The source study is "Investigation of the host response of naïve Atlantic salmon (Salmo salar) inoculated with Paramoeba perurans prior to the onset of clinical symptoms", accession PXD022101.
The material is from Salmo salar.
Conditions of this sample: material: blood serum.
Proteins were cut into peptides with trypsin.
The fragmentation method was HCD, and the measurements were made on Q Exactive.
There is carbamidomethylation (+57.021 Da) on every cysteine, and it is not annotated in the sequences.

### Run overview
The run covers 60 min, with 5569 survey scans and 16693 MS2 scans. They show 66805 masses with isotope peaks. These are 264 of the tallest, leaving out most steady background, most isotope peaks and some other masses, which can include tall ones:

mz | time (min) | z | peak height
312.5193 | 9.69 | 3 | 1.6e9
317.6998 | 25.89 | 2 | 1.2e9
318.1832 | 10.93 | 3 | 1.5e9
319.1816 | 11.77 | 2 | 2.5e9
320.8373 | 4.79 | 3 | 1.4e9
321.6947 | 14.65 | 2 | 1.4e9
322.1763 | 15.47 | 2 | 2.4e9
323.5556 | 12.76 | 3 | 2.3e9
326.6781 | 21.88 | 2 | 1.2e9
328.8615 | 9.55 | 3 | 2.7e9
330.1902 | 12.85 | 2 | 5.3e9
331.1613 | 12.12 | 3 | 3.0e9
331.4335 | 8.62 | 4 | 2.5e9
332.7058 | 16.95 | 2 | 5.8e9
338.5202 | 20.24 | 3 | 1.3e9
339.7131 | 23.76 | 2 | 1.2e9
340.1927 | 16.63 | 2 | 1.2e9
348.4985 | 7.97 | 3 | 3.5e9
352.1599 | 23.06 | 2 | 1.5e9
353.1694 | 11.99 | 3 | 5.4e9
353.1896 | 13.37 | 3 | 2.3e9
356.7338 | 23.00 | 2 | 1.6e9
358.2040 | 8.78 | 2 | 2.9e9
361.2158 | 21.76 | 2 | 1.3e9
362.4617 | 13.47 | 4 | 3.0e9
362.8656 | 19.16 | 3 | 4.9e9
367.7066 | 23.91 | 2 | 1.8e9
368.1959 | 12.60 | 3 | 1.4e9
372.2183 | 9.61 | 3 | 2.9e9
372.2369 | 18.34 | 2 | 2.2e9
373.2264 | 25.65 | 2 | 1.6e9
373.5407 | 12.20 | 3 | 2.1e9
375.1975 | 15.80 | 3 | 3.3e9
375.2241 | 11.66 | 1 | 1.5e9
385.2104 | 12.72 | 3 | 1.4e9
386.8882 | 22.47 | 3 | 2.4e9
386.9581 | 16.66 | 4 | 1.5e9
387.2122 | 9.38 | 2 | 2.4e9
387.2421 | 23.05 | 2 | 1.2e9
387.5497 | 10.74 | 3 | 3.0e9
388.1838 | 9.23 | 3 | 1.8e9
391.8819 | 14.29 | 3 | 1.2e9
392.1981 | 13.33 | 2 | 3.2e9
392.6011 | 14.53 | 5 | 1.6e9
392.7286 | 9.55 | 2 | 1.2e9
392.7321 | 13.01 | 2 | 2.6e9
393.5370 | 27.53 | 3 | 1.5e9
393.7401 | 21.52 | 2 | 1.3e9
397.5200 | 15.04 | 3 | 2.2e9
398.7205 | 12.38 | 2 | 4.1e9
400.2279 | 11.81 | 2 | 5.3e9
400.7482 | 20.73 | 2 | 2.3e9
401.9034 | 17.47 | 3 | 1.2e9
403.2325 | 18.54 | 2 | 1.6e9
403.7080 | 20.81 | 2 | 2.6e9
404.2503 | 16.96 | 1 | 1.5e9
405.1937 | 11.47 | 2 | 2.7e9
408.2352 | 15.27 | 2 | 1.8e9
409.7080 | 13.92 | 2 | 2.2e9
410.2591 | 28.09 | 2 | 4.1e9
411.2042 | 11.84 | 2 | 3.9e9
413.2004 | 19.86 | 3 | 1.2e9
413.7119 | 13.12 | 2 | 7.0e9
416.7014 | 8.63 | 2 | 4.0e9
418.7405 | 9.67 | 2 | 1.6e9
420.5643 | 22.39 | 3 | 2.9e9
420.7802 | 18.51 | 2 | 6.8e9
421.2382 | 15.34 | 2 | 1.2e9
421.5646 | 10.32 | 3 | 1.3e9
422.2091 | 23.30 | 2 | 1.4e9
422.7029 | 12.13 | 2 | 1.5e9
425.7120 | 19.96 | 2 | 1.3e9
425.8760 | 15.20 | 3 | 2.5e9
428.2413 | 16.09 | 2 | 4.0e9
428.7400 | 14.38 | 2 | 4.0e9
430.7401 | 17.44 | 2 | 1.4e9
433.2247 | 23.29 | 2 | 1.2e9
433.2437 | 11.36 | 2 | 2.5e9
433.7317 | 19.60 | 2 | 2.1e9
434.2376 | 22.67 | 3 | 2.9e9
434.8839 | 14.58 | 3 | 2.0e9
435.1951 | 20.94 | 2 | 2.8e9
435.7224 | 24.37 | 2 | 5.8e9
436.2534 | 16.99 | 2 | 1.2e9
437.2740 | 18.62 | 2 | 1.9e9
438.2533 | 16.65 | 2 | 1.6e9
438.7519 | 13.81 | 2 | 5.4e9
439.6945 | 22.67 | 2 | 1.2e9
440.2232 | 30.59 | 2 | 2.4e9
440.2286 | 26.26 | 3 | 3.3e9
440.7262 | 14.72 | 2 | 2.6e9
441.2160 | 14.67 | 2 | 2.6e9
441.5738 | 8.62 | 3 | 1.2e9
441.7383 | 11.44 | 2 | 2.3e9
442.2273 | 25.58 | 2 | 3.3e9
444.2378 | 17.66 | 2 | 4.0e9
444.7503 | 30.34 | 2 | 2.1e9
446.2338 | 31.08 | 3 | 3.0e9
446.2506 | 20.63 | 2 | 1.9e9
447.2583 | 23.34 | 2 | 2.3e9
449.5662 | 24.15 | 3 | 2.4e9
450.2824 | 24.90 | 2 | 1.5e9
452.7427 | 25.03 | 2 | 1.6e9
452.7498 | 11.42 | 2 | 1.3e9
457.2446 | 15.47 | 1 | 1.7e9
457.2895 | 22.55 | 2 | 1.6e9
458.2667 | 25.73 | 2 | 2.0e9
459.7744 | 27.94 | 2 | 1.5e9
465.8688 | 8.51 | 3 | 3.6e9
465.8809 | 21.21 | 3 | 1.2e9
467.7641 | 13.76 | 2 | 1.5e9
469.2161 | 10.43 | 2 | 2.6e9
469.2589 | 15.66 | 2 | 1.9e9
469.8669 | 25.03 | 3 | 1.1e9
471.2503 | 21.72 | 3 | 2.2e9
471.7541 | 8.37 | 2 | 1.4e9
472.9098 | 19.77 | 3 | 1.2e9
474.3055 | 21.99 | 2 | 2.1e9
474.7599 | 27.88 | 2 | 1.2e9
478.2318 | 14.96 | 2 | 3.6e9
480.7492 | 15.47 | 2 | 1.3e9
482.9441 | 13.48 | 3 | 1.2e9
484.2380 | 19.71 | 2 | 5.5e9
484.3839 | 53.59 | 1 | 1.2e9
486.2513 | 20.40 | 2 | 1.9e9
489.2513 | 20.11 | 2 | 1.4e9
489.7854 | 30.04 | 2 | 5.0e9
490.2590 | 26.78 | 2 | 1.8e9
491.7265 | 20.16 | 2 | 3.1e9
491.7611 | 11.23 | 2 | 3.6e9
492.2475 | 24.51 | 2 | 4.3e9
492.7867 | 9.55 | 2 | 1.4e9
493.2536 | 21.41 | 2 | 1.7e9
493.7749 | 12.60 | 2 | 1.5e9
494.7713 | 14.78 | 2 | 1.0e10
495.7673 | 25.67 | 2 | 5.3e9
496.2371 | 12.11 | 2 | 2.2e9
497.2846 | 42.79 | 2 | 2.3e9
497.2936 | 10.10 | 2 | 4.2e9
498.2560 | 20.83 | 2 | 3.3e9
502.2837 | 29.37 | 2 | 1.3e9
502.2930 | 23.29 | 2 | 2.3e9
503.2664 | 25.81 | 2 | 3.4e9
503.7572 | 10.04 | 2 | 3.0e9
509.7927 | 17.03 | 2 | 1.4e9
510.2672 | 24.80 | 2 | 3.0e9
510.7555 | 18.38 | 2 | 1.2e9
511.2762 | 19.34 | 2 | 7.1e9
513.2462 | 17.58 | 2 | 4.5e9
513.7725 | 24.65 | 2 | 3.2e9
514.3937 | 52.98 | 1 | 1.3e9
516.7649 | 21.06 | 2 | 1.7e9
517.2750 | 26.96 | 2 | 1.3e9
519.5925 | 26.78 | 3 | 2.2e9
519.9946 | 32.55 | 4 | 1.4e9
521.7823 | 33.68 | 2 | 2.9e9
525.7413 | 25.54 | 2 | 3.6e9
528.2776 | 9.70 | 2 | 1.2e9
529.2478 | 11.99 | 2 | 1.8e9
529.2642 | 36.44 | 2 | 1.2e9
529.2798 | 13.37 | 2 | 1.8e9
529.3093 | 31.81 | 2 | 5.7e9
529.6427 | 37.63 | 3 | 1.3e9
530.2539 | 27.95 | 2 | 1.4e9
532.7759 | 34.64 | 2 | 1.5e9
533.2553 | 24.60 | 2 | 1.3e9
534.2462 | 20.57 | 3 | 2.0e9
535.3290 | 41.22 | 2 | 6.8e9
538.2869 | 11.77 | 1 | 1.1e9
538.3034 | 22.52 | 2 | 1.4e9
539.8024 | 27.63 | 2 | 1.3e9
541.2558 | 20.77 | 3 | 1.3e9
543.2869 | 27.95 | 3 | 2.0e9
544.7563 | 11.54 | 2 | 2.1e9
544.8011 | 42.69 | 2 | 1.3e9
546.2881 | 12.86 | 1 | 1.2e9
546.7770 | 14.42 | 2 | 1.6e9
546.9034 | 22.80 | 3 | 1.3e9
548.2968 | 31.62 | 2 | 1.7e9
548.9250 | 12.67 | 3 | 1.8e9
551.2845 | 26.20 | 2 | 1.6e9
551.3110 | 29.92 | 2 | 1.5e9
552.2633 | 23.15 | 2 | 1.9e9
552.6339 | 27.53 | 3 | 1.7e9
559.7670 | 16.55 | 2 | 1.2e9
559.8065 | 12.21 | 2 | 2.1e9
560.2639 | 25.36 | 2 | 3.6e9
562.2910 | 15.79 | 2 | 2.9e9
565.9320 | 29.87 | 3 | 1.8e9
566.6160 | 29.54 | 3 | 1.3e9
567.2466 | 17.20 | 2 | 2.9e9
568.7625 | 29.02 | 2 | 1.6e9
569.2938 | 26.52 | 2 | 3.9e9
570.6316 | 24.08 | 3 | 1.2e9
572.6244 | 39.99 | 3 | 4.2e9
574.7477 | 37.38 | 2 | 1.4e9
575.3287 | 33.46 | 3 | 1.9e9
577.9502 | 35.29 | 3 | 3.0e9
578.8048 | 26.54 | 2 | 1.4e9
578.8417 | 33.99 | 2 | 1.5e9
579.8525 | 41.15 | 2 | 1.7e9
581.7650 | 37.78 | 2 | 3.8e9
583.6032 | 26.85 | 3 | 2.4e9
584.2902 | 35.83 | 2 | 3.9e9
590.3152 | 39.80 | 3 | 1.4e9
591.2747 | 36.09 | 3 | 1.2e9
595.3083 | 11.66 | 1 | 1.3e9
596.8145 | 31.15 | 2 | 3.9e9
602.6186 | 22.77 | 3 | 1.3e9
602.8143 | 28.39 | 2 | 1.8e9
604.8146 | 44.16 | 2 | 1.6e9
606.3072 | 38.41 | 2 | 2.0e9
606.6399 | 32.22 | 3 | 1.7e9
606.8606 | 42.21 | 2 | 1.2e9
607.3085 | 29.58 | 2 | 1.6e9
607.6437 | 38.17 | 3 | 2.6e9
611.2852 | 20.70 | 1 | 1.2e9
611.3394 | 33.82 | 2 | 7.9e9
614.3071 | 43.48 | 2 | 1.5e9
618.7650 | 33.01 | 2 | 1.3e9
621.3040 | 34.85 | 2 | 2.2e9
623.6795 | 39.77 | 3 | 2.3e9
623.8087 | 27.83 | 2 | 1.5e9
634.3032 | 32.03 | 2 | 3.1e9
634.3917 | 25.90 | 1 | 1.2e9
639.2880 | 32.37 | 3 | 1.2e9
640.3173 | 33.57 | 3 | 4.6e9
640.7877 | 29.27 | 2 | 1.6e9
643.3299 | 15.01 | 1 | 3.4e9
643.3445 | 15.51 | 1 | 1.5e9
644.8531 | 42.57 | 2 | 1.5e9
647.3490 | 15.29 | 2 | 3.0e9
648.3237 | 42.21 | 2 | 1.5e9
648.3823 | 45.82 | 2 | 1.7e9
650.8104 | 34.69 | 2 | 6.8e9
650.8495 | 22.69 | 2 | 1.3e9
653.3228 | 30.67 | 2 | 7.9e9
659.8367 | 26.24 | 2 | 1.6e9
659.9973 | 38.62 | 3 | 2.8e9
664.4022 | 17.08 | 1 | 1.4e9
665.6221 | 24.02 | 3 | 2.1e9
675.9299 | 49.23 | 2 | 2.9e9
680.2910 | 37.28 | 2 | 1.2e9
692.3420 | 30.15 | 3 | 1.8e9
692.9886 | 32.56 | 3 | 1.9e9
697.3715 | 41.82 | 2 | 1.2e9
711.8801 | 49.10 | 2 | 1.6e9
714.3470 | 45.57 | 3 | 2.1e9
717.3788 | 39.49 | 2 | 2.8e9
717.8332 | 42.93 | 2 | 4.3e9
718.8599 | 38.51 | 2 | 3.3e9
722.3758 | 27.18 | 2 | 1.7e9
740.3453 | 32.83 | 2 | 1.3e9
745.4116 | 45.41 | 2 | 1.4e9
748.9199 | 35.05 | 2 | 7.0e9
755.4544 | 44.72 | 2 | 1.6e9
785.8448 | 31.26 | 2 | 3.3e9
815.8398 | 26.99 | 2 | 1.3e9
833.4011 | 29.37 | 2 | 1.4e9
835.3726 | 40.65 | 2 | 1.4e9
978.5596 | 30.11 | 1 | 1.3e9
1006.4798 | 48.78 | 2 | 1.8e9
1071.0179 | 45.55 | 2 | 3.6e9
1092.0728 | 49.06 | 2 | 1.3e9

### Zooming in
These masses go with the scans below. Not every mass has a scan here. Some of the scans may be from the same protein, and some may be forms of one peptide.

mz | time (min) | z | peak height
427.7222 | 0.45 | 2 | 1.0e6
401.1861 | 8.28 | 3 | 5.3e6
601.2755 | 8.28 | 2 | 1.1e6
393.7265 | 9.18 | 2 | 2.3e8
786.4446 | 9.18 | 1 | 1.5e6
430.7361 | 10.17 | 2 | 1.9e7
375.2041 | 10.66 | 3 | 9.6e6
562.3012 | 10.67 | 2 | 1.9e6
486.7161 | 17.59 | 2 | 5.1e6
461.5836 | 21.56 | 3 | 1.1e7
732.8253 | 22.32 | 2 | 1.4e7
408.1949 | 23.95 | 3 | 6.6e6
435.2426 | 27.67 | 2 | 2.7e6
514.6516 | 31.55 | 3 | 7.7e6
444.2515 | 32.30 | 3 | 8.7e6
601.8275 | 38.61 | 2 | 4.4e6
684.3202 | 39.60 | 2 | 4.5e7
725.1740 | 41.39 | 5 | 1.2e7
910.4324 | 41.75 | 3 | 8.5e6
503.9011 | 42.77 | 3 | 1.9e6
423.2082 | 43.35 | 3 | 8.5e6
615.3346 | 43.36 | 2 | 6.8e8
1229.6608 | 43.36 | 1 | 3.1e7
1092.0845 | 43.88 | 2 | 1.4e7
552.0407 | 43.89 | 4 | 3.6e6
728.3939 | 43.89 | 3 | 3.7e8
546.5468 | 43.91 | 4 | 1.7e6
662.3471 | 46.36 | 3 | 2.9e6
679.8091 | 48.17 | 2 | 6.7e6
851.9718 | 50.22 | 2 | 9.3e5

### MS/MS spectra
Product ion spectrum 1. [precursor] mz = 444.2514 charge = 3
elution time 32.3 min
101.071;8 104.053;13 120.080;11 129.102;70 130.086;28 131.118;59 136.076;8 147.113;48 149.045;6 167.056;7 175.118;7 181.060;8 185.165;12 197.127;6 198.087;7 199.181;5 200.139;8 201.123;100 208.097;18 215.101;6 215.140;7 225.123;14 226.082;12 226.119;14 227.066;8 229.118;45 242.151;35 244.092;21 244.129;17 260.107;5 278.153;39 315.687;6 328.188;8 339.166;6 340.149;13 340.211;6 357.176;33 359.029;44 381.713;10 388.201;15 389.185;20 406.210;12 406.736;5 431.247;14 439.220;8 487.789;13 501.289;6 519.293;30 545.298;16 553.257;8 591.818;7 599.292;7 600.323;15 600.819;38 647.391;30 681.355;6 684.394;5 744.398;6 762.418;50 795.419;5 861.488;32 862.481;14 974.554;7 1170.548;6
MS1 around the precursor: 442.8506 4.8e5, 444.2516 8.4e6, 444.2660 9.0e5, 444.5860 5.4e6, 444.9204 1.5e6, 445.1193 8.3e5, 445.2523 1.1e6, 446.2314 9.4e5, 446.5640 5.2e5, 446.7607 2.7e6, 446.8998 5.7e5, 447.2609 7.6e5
What it could be: {"LQDLVDKLQMK": "99%"}
Marked peaks: imm(Q) (101.071) | imm(M) (104.053) | y_1-H2O (129.102) | y_1-NH3 (130.086) | y_1 (147.113) | internal DL-CO (201.123) | internal VD (215.101) | b_2-NH3 (225.123) | internal DL (229.118) | b_2 (242.151) | internal QD (244.092) | internal DK (244.129) | internal QM (260.107) | y_2 (278.153) | y_5-NH3^2+ (315.687) | internal DLV (328.188) | b_3-H2O (339.166) | b_3-NH3 (340.149) | b_3 (357.176) | y_6^2+ (381.713) | y_3-H2O (388.201) | y_3-NH3 (389.185) | y_3 (406.210) | y_7^2+ (431.247) | y_8^2+ (487.789) | y_4-H2O (501.289) | y_4 (519.293) | y_9^2+ (545.298) | y_10-H2O^2+ (600.323) | y_10-NH3^2+ (600.819) | y_5 (647.391) | y_6-H2O (744.398) | y_6 (762.418) | b_7-NH3 (795.419) | y_7 (861.488)

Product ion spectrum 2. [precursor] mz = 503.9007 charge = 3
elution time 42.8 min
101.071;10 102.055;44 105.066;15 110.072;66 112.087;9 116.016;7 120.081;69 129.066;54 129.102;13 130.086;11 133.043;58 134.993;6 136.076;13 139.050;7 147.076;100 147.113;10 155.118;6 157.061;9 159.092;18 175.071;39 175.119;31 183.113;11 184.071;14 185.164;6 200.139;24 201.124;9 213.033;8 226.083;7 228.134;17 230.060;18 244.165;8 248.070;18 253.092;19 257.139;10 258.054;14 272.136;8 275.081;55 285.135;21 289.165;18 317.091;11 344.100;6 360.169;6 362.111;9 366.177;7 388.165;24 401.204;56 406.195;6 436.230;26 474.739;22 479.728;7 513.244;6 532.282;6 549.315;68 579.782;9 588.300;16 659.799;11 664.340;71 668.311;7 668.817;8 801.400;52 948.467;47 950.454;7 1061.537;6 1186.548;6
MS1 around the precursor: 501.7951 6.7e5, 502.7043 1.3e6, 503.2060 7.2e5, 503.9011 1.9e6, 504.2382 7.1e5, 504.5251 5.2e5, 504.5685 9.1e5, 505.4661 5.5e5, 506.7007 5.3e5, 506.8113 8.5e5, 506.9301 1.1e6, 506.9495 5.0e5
What it could be: {"SSCNLFHDLFNR": "99%"}
Marked peaks: imm(H) (110.072) | imm(R-NH3) (112.087) | imm(F) (120.081) | imm(C(cam)) (133.043) | a_2 (147.076) | b_2-H2O (157.061) | b_2 (175.071) | y_1 (175.119) | internal NL-CO (200.139) | internal NL (228.134) | internal SC-H2O (230.060) | internal SC (248.070) | internal HD (253.092) | internal FH-CO (257.139) | y_2-NH3 (272.136) | internal CN (275.081) | internal FH (285.135) | y_2 (289.165) | b_3-H2O (317.091) | internal SCN-H2O (344.100) | internal SCN (362.111) | internal HDL (366.177) | internal CNL (388.165) | y_6^2+ (401.204) | y_3 (436.230) | y_7^2+ (474.739) | internal LFHD (513.244) | y_4-NH3 (532.282) | y_4 (549.315) | y_9^2+ (588.300) | y_10-NH3^2+ (659.799) | y_5 (664.340) | y_10^2+ (668.311) | y_10^2+ M+1 (668.817) | y_6 (801.400) | y_7 (948.467)

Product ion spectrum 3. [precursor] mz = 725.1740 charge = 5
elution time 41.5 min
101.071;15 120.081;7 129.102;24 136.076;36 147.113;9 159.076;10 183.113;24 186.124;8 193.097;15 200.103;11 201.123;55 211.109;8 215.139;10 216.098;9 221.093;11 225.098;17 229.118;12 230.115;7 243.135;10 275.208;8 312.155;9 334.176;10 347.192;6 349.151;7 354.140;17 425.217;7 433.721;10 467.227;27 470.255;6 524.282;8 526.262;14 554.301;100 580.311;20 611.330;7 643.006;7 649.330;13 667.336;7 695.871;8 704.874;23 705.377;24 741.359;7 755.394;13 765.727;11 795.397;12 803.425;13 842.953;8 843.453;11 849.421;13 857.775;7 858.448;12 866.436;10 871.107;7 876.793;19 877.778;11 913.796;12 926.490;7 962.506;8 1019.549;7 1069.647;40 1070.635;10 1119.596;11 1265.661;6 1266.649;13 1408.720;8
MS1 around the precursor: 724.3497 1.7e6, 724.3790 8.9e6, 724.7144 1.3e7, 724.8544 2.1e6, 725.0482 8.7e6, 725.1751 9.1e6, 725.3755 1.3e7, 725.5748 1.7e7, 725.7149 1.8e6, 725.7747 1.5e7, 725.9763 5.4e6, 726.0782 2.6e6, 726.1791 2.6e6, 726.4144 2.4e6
What it could be: {"SHELISQAQGYLEEGKTQITPLTDKIQEHAEK": "99%"}
Marked peaks: imm(Q) (101.071) | y_1-H2O (129.102) | imm(Y) (136.076) | y_1 (147.113) | b_2 (225.098) | b_6^2+ (334.176) | y_3 (347.192) | internal QGY (349.151) | b_3 (354.140) | b_8-NH3^2+ (425.217) | b_8^2+ (433.721) | b_4 (467.227) | y_12^3+ (470.255) | b_10^2+ (526.262) | b_5 (580.311) | b_6-H2O (649.330) | b_6 (667.336) | y_12-H2O^2+ (695.871) | y_12^2+ (704.874) | y_12^2+ M+1 (705.377) | y_6 (741.359) | y_13^2+ (755.394) | y_20^3+ (765.727) | b_7 (795.397) | y_21^3+ (803.425) | b_8-NH3 (849.421) | y_22^3+ (857.775) | b_8 (866.436) | y_23^3+ (876.793) | y_16^2+ (926.490) | y_12 (1408.720)

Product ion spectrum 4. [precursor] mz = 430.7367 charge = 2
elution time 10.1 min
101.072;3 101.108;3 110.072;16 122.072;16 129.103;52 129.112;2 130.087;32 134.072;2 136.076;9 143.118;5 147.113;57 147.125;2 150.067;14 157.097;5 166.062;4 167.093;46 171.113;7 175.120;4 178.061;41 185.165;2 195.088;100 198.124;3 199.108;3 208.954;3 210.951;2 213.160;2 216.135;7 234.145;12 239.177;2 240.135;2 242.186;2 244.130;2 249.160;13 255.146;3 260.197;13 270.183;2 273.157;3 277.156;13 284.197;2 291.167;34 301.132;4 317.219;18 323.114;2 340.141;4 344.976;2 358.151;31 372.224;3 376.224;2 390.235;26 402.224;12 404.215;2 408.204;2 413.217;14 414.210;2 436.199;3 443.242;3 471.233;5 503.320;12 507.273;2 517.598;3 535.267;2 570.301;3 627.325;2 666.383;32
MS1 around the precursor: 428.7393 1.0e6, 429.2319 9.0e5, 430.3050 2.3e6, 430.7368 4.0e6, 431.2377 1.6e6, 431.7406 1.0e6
What it could be: {"GHYIVGSK": "99%"}
Marked peaks: imm(K) (101.108) | imm(H) (110.072) | y_1-H2O (129.103) | y_1-NH3 (130.087) | imm(Y) (136.076) | y_1 (147.113) | internal VG (157.097) | a_2 (167.093) | internal IV-CO (185.165) | b_2 (195.088) | internal IV (213.160) | y_2-H2O (216.135) | y_2 (234.145) | internal VGS (244.130) | internal YI-CO (249.160) | internal IVG (270.183) | y_3-H2O (273.157) | internal YI (277.156) | y_3 (291.167) | internal HY (301.132) | b_3-H2O (340.141) | b_3 (358.151) | y_4-H2O (372.224) | internal YIV (376.224) | y_4 (390.235) | y_7^2+ (402.224) | a_4 (443.242) | b_4 (471.233) | y_5 (503.320) | b_5 (570.301) | b_6 (627.325) | y_6 (666.383)

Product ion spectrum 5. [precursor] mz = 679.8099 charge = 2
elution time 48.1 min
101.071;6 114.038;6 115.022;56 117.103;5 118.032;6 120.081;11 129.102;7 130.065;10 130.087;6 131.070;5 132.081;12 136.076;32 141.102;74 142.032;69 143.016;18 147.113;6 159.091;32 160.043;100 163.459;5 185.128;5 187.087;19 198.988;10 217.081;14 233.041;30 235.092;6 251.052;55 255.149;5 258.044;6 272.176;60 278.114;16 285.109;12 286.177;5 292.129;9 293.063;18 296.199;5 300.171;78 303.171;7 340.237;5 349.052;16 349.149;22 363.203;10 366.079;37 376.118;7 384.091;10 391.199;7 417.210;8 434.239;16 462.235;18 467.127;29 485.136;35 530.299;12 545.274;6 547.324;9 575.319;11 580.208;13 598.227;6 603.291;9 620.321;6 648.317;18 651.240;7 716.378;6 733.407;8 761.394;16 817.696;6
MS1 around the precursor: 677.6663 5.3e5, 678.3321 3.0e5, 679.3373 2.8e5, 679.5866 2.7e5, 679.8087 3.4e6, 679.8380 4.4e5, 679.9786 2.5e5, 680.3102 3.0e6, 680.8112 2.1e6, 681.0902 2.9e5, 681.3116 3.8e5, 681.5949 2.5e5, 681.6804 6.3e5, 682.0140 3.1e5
What it could be: unidentified

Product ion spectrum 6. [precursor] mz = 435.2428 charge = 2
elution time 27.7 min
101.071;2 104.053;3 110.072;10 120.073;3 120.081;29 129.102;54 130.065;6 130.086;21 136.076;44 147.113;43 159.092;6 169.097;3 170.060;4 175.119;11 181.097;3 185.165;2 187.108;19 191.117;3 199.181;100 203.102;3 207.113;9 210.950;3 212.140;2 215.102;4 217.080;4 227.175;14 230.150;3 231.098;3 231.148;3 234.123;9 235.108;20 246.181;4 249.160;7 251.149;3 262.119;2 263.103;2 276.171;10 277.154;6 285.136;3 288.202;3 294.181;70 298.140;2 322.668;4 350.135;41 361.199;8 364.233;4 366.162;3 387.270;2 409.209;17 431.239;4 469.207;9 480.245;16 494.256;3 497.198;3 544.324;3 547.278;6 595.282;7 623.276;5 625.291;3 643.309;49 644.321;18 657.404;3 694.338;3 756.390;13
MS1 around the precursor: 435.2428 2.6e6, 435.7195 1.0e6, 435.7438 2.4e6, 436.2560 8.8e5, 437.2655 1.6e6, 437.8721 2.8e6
What it could be: {"IIYADFK": "50%", "ILYADFK": "50%"}
The sequence fits with Ile and with Leu.
Marked peaks (first sequence): imm(F) (120.081) | y_1-H2O (129.102) | y_1-NH3 (130.086) | imm(Y) (136.076) | y_1 (147.113) | a_2 (199.181) | internal YA-CO (207.113) | b_2 (227.175) | internal YA (235.108) | internal DF (263.103) | y_2-H2O (276.171) | y_2-NH3 (277.154) | y_2 (294.181) | internal YAD (350.135) | y_3 (409.209) | y_4 (480.245) | y_5 (643.309) | y_6 (756.390)

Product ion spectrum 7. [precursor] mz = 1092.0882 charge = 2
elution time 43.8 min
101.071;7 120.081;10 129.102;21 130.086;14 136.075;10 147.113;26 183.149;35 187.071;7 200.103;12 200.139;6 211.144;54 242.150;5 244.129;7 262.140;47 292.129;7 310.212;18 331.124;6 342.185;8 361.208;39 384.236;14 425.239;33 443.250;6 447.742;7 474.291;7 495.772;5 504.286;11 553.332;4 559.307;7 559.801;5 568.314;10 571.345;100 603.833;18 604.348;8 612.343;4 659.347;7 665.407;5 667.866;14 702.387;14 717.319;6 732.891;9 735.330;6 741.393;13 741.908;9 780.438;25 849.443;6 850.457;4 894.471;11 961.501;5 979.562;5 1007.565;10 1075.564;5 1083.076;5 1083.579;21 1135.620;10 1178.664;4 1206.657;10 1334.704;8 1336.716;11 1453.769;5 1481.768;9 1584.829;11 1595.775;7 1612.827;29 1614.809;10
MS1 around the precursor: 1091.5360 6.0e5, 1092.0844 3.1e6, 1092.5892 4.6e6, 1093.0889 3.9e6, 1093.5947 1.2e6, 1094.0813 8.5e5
What it could be: {"QVRPIADNLQAQFMPLVDK": "99%"}
Marked peaks: a_1 (101.071) | imm(F) (120.081) | y_1-H2O (129.102) | y_1-NH3 (130.086) | y_1 (147.113) | internal PI-CO (183.149) | internal AD (187.071) | internal QA (200.103) | a_2 (200.139) | internal PI (211.144) | internal LQ (242.150) | y_2-H2O (244.129) | y_2 (262.140) | internal PLV (310.212) | internal MPL (342.185) | y_3 (361.208) | b_3 (384.236) | internal PLVD (425.239) | y_4 (474.291) | b_9-NH3^2+ (495.772) | b_9^2+ (504.286) | y_5-H2O (553.332) | b_10-H2O^2+ (559.307) | b_10-NH3^2+ (559.801) | b_10^2+ (568.314) | y_5 (571.345) | b_11^2+ (603.833) | b_12-NH3^2+ (659.347) | b_6 (665.407) | b_12^2+ (667.866) | y_6 (702.387) | b_13-NH3^2+ (732.891) | b_13^2+ (741.393) | b_7 (780.438) | y_7 (849.443) | b_8 (894.471) | a_9 (979.562) | b_9 (1007.565) | precursor-H2O^2+ (1083.076) | precursor-NH3^2+ (1083.579) | b_10 (1135.620) | a_11 (1178.664) | b_11 (1206.657) | b_12 (1334.704) | b_13 (1481.768) | a_14 (1584.829) | b_14 (1612.827)

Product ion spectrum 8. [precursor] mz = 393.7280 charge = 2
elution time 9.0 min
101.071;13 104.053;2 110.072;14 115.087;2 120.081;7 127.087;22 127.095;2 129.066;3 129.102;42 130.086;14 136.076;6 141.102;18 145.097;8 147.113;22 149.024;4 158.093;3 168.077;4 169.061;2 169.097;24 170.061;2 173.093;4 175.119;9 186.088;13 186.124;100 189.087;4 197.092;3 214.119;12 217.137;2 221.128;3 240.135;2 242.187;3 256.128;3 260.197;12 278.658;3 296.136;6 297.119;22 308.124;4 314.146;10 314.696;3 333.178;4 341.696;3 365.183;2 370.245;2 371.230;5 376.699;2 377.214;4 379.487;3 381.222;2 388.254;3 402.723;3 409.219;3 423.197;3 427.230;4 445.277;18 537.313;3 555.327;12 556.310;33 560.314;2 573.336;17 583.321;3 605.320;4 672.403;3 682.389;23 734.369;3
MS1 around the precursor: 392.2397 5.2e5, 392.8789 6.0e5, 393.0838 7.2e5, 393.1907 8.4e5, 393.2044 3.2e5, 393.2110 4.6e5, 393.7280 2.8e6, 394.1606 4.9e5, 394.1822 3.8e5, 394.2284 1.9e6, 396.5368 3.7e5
What it could be: {"NVQGQLK": "99%"}
Marked peaks: imm(Q) (101.071) | y_1-H2O (129.102) | y_1-NH3 (130.086) | y_1 (147.113) | internal QG-CO (158.093) | internal QG (186.088) | a_2 (186.124) | b_2-NH3 (197.092) | b_2 (214.119) | y_2-H2O (242.187) | y_2 (260.197) | y_5-NH3^2+ (278.658) | internal QGQ (314.146) | y_3-H2O (370.245) | y_3-NH3 (371.230) | y_3 (388.254) | internal QGQL (427.230) | y_4 (445.277) | y_5-NH3 (556.310) | y_5 (573.336) | y_6 (672.403)

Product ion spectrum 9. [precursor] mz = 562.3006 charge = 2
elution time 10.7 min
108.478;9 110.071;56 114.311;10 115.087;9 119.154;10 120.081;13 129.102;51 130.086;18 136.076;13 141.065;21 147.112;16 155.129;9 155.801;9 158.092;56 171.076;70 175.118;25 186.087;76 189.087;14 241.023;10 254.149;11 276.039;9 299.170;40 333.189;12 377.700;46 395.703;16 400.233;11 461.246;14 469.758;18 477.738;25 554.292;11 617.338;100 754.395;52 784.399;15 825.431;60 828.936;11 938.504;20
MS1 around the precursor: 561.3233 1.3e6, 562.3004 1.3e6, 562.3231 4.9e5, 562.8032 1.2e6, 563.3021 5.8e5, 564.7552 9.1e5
What it could be: {"NALAHGVQSAR": "99%"}
Marked peaks: imm(H) (110.071) | a_2 (158.092) | y_1 (175.118) | b_2 (186.087) | b_3 (299.170) | y_3 (333.189) | y_7^2+ (377.700) | y_4 (461.246) | y_9^2+ (469.758) | y_6 (617.338) | y_7 (754.395) | y_8 (825.431) | y_9 (938.504)

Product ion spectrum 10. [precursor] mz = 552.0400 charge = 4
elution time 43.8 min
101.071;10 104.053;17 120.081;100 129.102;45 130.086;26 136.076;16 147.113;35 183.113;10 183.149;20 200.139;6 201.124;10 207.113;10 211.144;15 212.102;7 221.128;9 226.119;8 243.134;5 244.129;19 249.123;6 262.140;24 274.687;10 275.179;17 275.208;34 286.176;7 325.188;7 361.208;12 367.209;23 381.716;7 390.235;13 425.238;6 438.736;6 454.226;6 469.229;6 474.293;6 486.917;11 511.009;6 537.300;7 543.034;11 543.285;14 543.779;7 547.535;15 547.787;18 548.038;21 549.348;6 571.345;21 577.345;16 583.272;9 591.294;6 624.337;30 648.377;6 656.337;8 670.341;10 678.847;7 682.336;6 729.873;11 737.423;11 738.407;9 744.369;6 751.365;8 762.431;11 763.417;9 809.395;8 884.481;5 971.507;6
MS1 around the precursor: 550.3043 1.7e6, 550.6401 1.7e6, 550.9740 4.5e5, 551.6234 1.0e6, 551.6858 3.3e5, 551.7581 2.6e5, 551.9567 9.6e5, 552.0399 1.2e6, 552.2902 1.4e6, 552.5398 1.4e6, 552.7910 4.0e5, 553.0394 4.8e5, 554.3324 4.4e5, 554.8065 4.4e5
What it could be: {"QVRPIADNLQAQFMPLVDK and a sodium ion in place of a proton (+21.982 Da), position not fixed by the fragments": "40%"}
Marked peaks: a_1 (101.071) | imm(M) (104.053) | imm(F) (120.081) | y_1-H2O (129.102) | y_1-NH3 (130.086) | y_1 (147.113) | internal PI-CO (183.149) | a_2 (200.139) | internal PI (211.144) | y_2-H2O (244.129) | y_2 (262.140) | y_5^2+ (286.176) | y_3 (361.208) | b_3-NH3 (367.209) | internal PLVD (425.238) | y_4 (474.293) | precursor-H2O^4+ (547.535) | precursor-NH3^4+ (547.787) | precursor-NH3^4+ M+1 (548.038) | y_5 (571.345) | b_5-NH3 (577.345) | b_6-NH3 (648.377) | b_12-NH3^2+ (670.341) | b_12^2+ (678.847) | b_14-NH3^2+ (809.395)

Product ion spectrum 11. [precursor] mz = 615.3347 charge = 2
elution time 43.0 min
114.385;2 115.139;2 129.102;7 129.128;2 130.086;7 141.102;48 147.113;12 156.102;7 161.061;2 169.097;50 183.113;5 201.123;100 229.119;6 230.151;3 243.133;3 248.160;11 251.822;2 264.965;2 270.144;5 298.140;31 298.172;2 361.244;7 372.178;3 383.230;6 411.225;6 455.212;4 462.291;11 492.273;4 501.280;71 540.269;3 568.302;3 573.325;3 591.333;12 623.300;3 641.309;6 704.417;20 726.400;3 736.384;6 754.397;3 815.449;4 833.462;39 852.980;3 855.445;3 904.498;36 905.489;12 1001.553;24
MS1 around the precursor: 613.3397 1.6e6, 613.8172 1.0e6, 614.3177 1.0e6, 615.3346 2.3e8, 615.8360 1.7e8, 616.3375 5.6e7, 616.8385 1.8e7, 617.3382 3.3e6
What it could be: {"DIPAEIETLTK": "99%"}
Marked peaks: y_1-H2O (129.102) | y_1-NH3 (130.086) | internal PA-CO (141.102) | y_1 (147.113) | internal PA (169.097) | a_2 (201.123) | b_2 (229.119) | y_2-H2O (230.151) | internal EI (243.133) | y_2 (248.160) | internal PAE (298.140) | a_3 (298.172) | y_3 (361.244) | internal EIE (372.178) | internal IPAE (411.225) | y_4 (462.291) | y_9-H2O^2+ (492.273) | y_9^2+ (501.280) | internal PAEIE (540.269) | y_5-H2O (573.325) | y_5 (591.333) | internal PAEIET (641.309) | y_6 (704.417) | y_7-H2O (815.449) | y_7 (833.462) | y_8 (904.498) | y_9 (1001.553)

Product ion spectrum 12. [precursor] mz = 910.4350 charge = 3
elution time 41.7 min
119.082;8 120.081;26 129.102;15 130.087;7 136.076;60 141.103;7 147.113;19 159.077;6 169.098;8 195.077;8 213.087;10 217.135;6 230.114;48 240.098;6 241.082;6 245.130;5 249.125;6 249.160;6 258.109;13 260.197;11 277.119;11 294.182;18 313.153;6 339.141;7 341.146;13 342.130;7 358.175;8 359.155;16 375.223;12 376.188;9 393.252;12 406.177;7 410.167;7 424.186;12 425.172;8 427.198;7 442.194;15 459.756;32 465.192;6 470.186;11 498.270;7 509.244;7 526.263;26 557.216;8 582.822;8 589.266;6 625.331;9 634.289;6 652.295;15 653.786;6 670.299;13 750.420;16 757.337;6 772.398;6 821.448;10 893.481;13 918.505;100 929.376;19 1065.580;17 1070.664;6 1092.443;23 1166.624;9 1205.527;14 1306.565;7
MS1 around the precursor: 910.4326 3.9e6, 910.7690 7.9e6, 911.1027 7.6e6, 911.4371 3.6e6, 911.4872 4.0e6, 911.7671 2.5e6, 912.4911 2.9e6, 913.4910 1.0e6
What it could be: {"GGSHMSLSGDYITQETFPAGSNVVFK": "99%"}
Marked peaks: imm(F) (120.081) | y_1-H2O (129.102) | y_1-NH3 (130.087) | imm(Y) (136.076) | internal PA-CO (141.103) | y_1 (147.113) | internal PA (169.098) | internal FP-CO (217.135) | internal TQ (230.114) | internal QE-H2O (240.098) | internal FP (245.130) | internal TF (249.125) | internal QE (258.109) | y_2 (294.182) | internal PAGS (313.153) | b_4 (339.141) | internal TQE-H2O (341.146) | internal GSNV (358.175) | internal TQE (359.155) | y_3 (393.252) | internal PAGSN (427.198) | y_9^2+ (459.756) | b_10^2+ (465.192) | b_5 (470.186) | internal PAGSNV (526.263) | b_6 (557.216) | b_7-H2O (652.295) | b_13^2+ (653.786) | b_7 (670.299) | y_7 (750.420) | b_8 (757.337) | y_8 (821.448) | y_9 (918.505) | b_10 (929.376) | y_10 (1065.580) | b_11 (1092.443) | y_11 (1166.624) | b_12 (1205.527) | b_13 (1306.565)

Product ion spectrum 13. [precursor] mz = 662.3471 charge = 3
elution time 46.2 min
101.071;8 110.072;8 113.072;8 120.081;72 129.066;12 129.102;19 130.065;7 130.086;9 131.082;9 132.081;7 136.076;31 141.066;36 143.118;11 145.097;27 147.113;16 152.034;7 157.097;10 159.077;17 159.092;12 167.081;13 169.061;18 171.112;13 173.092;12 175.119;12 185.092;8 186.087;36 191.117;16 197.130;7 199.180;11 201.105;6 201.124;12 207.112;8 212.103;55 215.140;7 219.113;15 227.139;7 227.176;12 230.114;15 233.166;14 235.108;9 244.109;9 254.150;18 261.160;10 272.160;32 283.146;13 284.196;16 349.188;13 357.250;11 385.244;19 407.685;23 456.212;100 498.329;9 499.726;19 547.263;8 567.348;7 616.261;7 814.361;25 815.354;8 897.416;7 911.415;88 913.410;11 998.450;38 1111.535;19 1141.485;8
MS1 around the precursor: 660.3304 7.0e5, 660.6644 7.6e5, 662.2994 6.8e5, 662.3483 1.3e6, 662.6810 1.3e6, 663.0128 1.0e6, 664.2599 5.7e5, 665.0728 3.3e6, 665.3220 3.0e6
What it could be: {"GTAFLTGLLLSPPTSHGCR": "90%"}
Marked peaks: imm(H) (110.072) | imm(F) (120.081) | a_2 (131.082) | b_2-H2O (141.066) | internal GL-CO (143.118) | internal TA-CO (145.097) | internal SP-CO (157.097) | b_2 (159.077) | internal SP-H2O (167.081) | internal GL (171.112) | internal TA (173.092) | y_1 (175.119) | internal SP (185.092) | internal AF-CO (191.117) | internal LT-H2O (197.130) | internal LL-CO (199.180) | internal LS (201.124) | b_3-H2O (212.103) | internal LT (215.140) | internal AF (219.113) | internal LL (227.176) | b_3 (230.114) | internal FL-CO (233.166) | internal LTG-H2O (254.150) | internal FL (261.160) | internal LTG (272.160) | internal GLL (284.196) | internal LTGL (385.244) | y_7^2+ (407.685) | y_8^2+ (456.212) | y_9^2+ (499.726) | y_10-H2O^2+ (547.263) | y_5 (616.261) | y_7 (814.361) | y_8 (911.415) | y_9 (998.450) | y_10 (1111.535)

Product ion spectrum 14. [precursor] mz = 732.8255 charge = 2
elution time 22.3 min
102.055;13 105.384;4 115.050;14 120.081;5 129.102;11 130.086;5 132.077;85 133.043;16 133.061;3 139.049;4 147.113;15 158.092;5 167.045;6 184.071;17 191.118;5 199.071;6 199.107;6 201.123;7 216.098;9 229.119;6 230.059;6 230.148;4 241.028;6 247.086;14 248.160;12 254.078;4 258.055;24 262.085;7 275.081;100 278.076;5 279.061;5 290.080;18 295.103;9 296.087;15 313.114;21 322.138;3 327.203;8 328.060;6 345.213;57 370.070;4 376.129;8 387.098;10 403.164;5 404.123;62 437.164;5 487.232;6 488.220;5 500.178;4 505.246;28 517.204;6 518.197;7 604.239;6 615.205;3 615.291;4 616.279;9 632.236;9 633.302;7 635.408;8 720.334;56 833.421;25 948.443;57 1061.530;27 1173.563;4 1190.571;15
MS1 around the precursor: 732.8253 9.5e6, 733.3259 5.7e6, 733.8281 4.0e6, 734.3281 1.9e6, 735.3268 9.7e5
What it could be: {"NCEIDISQCPTK": "99%"}
Marked peaks: imm(E) (102.055) | y_1-H2O (129.102) | y_1-NH3 (130.086) | imm(C(cam)) (133.043) | y_1 (147.113) | internal PT (199.107) | internal IS (201.123) | internal SQ (216.098) | internal ID (229.119) | y_2-H2O (230.148) | a_2 (247.086) | y_2 (248.160) | b_2-NH3 (258.055) | internal CE-CO (262.085) | b_2 (275.081) | internal CE (290.080) | y_3-H2O (327.203) | y_3 (345.213) | a_3 (376.129) | b_3-NH3 (387.098) | internal CEI (403.164) | b_3 (404.123) | y_4-H2O (487.232) | y_4-NH3 (488.220) | b_4-NH3 (500.178) | y_4 (505.246) | b_4 (517.204) | a_5 (604.239) | b_5-NH3 (615.205) | y_5-H2O (615.291) | y_5-NH3 (616.279) | b_5 (632.236) | y_5 (633.302) | y_6 (720.334) | y_7 (833.421) | y_8 (948.443) | y_9 (1061.530) | y_10 (1190.571)

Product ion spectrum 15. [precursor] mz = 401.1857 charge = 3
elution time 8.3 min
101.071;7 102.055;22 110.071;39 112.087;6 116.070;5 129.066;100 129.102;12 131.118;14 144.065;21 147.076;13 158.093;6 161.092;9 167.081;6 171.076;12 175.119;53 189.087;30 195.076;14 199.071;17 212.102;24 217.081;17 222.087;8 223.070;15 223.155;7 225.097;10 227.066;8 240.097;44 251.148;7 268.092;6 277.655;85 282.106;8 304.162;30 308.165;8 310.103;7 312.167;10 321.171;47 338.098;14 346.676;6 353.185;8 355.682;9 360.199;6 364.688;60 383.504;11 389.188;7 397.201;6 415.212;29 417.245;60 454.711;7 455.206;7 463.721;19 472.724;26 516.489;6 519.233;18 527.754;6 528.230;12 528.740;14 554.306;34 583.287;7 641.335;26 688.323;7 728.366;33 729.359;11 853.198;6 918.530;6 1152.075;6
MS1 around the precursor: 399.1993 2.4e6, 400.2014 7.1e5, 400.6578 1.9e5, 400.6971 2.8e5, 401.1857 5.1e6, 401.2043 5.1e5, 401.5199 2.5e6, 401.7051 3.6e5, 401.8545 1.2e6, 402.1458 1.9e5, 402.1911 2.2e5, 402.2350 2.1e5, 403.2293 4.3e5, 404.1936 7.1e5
What it could be: {"EQDTSSHLER": "99%"}
Marked peaks: imm(Q) (101.071) | a_1 (102.055) | imm(H) (110.071) | imm(R-NH3) (112.087) | y_1-NH3 (158.093) | internal TS-CO (161.092) | internal TS-H2O (171.076) | y_1 (175.119) | internal TS (189.087) | internal DT-H2O (199.071) | internal DT (217.081) | internal HL-CO (223.155) | internal SH (225.097) | b_2-H2O (240.097) | internal HL (251.148) | y_4^2+ (277.655) | y_2 (304.162) | y_5-H2O^2+ (312.167) | y_5^2+ (321.171) | y_6-H2O^2+ (355.682) | y_6^2+ (364.688) | y_7^2+ (415.212) | y_3 (417.245) | y_8-H2O^2+ (463.721) | y_8^2+ (472.724) | y_9-H2O^2+ (527.754) | y_4 (554.306) | y_5 (641.335) | y_6 (728.366)

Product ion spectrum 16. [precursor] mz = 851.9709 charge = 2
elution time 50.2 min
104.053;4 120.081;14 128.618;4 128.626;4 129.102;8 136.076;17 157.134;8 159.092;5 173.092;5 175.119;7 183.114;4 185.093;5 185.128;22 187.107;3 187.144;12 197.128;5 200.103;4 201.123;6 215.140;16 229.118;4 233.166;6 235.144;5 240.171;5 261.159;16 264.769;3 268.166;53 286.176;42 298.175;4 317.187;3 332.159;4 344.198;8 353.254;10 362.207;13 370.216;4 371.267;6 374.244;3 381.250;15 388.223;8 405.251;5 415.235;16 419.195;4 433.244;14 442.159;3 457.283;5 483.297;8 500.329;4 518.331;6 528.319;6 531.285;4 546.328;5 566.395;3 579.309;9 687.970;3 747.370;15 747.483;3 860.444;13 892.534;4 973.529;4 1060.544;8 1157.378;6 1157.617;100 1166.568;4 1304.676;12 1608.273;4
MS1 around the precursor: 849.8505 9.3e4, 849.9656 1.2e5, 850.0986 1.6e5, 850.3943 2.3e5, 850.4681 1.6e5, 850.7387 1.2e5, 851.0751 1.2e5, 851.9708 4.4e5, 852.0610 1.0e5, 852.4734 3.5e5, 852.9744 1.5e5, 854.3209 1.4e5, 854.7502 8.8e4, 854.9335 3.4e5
What it could be: {"LATLFPSLISEENLR": "99%"}
Marked peaks: imm(F) (120.081) | a_2 (157.134) | internal AT (173.092) | y_1 (175.119) | internal SL-H2O (183.114) | internal PS (185.093) | b_2 (185.128) | internal TL-CO (187.144) | internal TL-H2O (197.128) | internal SL (201.123) | internal TL (215.140) | internal LF-CO (233.166) | internal LF (261.159) | b_3-H2O (268.166) | b_3 (286.176) | internal PSL (298.175) | internal FPS (332.159) | internal TLF-H2O (344.198) | internal TLF (362.207) | b_4-H2O (381.250) | internal ATLF (433.244) | a_5 (518.331) | b_5-H2O (528.319) | y_4 (531.285) | b_5 (546.328) | y_10^2+ (579.309) | y_6 (747.370) | y_7 (860.444) | y_8 (973.529) | y_10 (1157.617) | y_11 (1304.676)

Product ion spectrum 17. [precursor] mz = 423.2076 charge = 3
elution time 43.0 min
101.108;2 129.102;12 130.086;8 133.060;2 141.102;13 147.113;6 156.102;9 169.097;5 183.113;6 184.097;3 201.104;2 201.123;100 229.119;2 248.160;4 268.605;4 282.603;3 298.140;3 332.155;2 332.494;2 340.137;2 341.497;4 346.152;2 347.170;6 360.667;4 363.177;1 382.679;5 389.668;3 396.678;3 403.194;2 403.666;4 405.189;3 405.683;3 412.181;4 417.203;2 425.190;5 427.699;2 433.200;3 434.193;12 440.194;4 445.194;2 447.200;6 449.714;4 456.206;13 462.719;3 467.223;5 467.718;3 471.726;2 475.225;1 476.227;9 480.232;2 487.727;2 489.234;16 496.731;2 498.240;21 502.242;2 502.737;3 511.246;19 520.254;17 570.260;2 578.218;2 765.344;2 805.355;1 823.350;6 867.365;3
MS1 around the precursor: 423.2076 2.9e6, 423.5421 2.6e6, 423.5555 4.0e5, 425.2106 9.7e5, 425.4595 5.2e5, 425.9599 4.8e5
What it could be: {"DIPAEIETLTK with a calcium ion in place of two protons (+37.947 Da); the site is not settled": "40%"}
Marked peaks: imm(K) (101.108) | y_1-H2O (129.102) | y_1-NH3 (130.086) | internal PA-CO (141.102) | y_1 (147.113) | internal PA (169.097) | a_2 (201.123) | b_2 (229.119) | y_2 (248.160) | y_9^3+ (347.170) | precursor-H2O^3+ (417.203) | y_7-NH3^2+ (427.699) | y_8-H2O^2+ (462.719) | y_8^2+ (471.726) | y_9-H2O^2+ (511.246) | y_9^2+ (520.254)

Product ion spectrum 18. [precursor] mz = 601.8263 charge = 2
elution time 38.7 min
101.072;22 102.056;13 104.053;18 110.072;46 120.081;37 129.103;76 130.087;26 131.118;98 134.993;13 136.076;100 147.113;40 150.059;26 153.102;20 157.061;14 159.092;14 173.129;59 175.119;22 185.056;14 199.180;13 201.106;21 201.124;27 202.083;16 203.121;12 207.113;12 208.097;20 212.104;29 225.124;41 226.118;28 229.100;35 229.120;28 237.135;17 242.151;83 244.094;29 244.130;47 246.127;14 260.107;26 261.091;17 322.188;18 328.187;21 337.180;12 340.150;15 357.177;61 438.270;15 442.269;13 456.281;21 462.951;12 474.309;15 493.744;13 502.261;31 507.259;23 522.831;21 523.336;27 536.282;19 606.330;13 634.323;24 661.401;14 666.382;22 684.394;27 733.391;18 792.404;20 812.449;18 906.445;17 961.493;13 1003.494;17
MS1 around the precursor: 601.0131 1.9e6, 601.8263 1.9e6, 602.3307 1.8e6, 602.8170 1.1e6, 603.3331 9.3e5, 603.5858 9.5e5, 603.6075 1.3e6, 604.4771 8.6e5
Compared with scan 1, this peptide measures about 128.09 Da lighter. The peaks in common include that scan's b_2 and b_3. Shifted by that mass: scan 1's y_2 to 150.059 (y_1 here), y_6 to 634.323 (y_5 here), y_7 to 733.391 (y_6 here).
What it could be: {"LQDLVDKLQM": "99%"}
Marked peaks: imm(Q) (101.072) | imm(M) (104.053) | y_1 (150.059) | b_2-NH3 (225.124) | b_2 (242.151) | y_2-H2O (260.107) | y_2-NH3 (261.091) | internal DLV (328.187) | b_3-NH3 (340.150) | b_3 (357.177) | internal LVDK (456.281) | y_4-NH3 (502.261) | y_9-H2O^2+ (536.282) | y_5 (634.323) | y_6 (733.391) | b_7 (812.449) | y_8 (961.493)

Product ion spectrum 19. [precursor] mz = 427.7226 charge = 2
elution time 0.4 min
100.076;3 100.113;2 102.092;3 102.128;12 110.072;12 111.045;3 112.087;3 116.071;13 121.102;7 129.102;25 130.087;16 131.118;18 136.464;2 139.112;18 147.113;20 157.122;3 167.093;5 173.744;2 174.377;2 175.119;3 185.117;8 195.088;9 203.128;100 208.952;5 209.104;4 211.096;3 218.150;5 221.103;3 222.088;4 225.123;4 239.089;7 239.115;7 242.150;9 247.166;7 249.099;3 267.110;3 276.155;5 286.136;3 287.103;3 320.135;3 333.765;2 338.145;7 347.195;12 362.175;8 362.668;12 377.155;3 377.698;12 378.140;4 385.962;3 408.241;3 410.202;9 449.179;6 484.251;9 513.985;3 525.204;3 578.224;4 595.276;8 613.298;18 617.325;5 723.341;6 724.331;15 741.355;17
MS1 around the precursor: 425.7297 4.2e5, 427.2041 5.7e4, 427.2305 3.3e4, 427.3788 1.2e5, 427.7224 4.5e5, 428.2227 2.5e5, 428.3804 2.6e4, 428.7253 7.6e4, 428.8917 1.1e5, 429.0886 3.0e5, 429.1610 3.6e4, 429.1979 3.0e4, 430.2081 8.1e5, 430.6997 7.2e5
Compared with scan 3, this peptide measures about 2767.40 Da lighter. The peaks in common include scan 3's y_1, y_3 and y_6.
What it could be: {"IQEHAEK": "99%"}
Marked peaks: imm(H) (110.072) | y_1-H2O (129.102) | y_1-NH3 (130.087) | y_1 (147.113) | b_2-NH3 (225.123) | b_2 (242.150) | y_2 (276.155) | internal EHA-H2O (320.135) | internal EHA (338.145) | y_3 (347.195) | y_6-H2O^2+ (362.175) | y_6-NH3^2+ (362.668) | y_4 (484.251) | y_5 (613.298) | y_6-H2O (723.341) | y_6-NH3 (724.331) | y_6 (741.355)

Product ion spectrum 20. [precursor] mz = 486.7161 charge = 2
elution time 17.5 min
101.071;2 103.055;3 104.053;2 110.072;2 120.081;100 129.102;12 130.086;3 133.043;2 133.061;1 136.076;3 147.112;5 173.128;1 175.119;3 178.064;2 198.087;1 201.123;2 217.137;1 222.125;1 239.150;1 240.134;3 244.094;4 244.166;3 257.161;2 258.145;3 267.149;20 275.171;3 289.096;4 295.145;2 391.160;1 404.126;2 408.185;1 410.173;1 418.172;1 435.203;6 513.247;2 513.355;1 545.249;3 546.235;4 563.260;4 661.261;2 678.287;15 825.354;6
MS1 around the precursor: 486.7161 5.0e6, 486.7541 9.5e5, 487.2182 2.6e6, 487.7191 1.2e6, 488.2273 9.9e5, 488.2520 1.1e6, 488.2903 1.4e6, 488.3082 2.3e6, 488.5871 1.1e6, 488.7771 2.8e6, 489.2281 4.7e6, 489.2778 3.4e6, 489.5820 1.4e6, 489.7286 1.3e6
What it could be: {"FFDQCQK": "99%"}
Marked peaks: imm(Q) (101.071) | imm(F) (120.081) | y_1-H2O (129.102) | y_1-NH3 (130.086) | imm(C(cam)) (133.043) | y_1 (147.112) | internal DQ (244.094) | y_2-H2O (257.161) | y_2-NH3 (258.145) | a_2 (267.149) | y_2 (275.171) | internal QC (289.096) | b_2 (295.145) | internal FDQ (391.160) | internal DQC (404.126) | b_3 (410.173) | y_3-NH3 (418.172) | y_3 (435.203) | y_4-H2O (545.249) | y_4-NH3 (546.235) | y_4 (563.260) | y_5-NH3 (661.261) | y_5 (678.287) | y_6 (825.354)

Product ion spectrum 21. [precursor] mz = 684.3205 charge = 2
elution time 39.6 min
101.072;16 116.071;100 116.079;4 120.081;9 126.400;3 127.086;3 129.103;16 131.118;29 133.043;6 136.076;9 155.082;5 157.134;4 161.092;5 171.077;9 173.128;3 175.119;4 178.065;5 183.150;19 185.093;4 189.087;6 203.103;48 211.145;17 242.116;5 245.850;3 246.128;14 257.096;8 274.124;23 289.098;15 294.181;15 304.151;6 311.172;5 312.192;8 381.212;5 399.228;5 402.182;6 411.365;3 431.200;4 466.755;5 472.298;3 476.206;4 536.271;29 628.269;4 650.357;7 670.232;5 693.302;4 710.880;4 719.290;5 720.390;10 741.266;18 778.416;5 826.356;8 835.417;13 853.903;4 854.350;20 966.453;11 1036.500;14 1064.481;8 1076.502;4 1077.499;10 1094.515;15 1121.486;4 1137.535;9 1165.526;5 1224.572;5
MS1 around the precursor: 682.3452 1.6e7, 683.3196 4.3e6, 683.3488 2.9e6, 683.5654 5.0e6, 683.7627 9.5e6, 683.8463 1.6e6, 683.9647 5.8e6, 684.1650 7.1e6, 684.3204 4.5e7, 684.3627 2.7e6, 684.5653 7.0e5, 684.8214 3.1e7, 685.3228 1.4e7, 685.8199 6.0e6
What it could be: no peptide assigned

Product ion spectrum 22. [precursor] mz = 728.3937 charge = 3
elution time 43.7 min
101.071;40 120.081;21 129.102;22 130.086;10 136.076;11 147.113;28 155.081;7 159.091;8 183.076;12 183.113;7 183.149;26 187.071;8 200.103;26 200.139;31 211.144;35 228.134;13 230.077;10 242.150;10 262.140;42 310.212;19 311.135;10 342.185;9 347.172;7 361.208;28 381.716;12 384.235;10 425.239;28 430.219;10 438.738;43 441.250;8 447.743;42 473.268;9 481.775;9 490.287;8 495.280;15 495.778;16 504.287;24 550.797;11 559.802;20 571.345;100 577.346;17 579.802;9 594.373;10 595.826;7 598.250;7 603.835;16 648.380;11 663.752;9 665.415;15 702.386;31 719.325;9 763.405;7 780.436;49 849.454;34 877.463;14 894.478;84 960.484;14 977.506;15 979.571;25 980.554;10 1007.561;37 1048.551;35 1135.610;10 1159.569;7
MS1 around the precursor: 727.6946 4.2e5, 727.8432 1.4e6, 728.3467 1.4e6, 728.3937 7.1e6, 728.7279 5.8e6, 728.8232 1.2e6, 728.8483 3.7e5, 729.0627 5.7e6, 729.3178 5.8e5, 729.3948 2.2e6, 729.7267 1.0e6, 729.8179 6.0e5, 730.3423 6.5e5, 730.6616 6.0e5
The same neutral mass as scan 7, in a different charge state and at about the same time. Recurring here: that scan's b_9^2+, b_11^2+, y_1, y_2, y_3, y_5, y_6 and y_7.
What it could be: {"QVRPIADNLQAQFMPLVDK": "99%"}
Marked peaks: a_1 (101.071) | imm(F) (120.081) | y_1-H2O (129.102) | y_1-NH3 (130.086) | y_1 (147.113) | internal PI-CO (183.149) | internal AD (187.071) | internal QA (200.103) | a_2 (200.139) | internal PI (211.144) | b_2 (228.134) | internal DN (230.077) | internal LQ (242.150) | y_2 (262.140) | internal PLV (310.212) | internal MPL (342.185) | internal AQF (347.172) | y_3 (361.208) | b_7-H2O^2+ (381.716) | b_3 (384.235) | internal PLVD (425.239) | b_8-H2O^2+ (438.738) | internal MPLV (441.250) | b_8^2+ (447.743) | b_9-H2O^2+ (495.280) | b_9-H2O^2+ M+1 (495.778) | b_9^2+ (504.287) | b_10-NH3^2+ (559.802) | y_5 (571.345) | b_5-NH3 (577.346) | y_10-H2O^2+ (579.802) | b_5 (594.373) | b_11^2+ (603.835) | b_6-NH3 (648.380) | b_6 (665.415) | y_6 (702.386) | b_7-NH3 (763.405) | b_7 (780.436) | y_7 (849.454) | b_8 (894.478) | y_8-NH3 (960.484) | y_8 (977.506) | a_9 (979.571) | b_9 (1007.561) | y_9 (1048.551)

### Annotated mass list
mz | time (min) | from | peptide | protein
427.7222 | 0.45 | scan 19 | IQEHAEK | AFP4
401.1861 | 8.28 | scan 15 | EQDTSSHLER | Myosin heavy chain, fast skeletal muscle isoform X4 (A0ABM3CJC1)
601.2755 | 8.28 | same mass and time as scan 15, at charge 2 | EQDTSSHLER | Myosin heavy chain, fast skeletal muscle isoform X4 (A0ABM3CJC1)
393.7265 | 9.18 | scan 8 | NVQGQLK | Myosin heavy chain, fast skeletal muscle isoform X4 (A0ABM3CJC1)
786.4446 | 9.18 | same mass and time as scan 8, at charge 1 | NVQGQLK | Myosin heavy chain, fast skeletal muscle isoform X4 (A0ABM3CJC1)
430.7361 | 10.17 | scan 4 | GHYIVGSK | C4b-binding protein alpha chain-like isoform X1 (A0ABM3FA09)
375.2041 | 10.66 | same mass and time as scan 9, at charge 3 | NALAHGVQSAR | Myosin heavy chain, fast skeletal muscle isoform X4 (A0ABM3CJC1)
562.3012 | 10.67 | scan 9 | NALAHGVQSAR | Myosin heavy chain, fast skeletal muscle isoform X4 (A0ABM3CJC1)
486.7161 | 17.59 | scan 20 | FFDQCQK | Multiple inositol polyphosphate phosphatase 1 (A0A1S3NE73)
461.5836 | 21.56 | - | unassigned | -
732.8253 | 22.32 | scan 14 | NCEIDISQCPTK | prozb
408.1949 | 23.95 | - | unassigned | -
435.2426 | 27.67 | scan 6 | IIYADFK (I or L uncertain) | Myosin heavy chain, fast skeletal muscle isoform X4 (A0ABM3CJC1)
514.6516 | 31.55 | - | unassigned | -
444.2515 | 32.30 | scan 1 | LQDLVDKLQMK | Myosin heavy chain, fast skeletal muscle isoform X4 (A0ABM3CJC1)
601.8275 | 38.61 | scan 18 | LQDLVDKLQM | Myosin heavy chain, fast skeletal muscle isoform X4 (A0ABM3CJC1)
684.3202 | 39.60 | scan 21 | unassigned | -
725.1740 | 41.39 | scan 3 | SHELISQAQGYLEEGKTQITPLTDKIQEHAEK | AFP4
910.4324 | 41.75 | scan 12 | GGSHMSLSGDYITQETFPAGSNVVFK | C4b-binding protein alpha chain-like isoform X1 (A0ABM3FA09)
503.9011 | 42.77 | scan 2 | SSCNLFHDLFNR | Multiple inositol polyphosphate phosphatase 1 (A0A1S3NE73)
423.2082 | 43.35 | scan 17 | DIPAEIETLTK plus a calcium ion in place of two protons (+37.947 Da), site not determined (only a guess) | AFP4, if the peptide is right
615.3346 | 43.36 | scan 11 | DIPAEIETLTK | AFP4
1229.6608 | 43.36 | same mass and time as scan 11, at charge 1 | DIPAEIETLTK | AFP4
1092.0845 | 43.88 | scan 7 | QVRPIADNLQAQFMPLVDK | AFP4
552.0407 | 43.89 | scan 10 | QVRPIADNLQAQFMPLVDK and a sodium ion in place of a proton (+21.982 Da), position not fixed by the fragments (only a guess) | AFP4, if the peptide is right
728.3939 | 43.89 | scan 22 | QVRPIADNLQAQFMPLVDK | AFP4
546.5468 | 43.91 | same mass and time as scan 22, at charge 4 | QVRPIADNLQAQFMPLVDK | AFP4
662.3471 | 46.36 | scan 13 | GTAFLTGLLLSPPTSHGCR | a variant or close relative of prozb
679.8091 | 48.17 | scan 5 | unassigned | -
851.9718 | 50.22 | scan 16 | LATLFPSLISEENLR | Multiple inositol polyphosphate phosphatase 1 (A0A1S3NE73)

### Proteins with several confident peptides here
- Scans 1, 6, 8, 9, 15 and 18: 6 peptides of Myosin heavy chain, fast skeletal muscle isoform X4 (LOC106600782, A0ABM3CJC1). These scans cover residues 715-721, 1329-1339, 1647-1653, 1774-1783 and 1866-1876 of its 1937 residues.
- Scans 2, 16 and 20: 3 peptides of Multiple inositol polyphosphate phosphatase 1 (LOC106578953, A0A1S3NE73). These scans cover residues 151-165, 212-218 and 319-330 of its 461 residues.
- Scans 3, 7, 11, 19 and 22: 4 peptides of Type-4 ice-structuring protein LS-12 (AFP4, B5XDA4). These scans cover residues 26-36, 47-78 and 93-111 of its 145 residues. Scans 10 and 17 may belong here too.
- Scans 4 and 12: 2 peptides of C4b-binding protein alpha chain-like isoform X1 (LOC106612146, A0ABM3FA09). These scans cover residues 35-60 and 121-128 of its 313 residues.
- Scans 13 and 14: 2 peptides of Vitamin K-dependent protein Z (prozb, A0A1S3MXU2) or of its close relatives.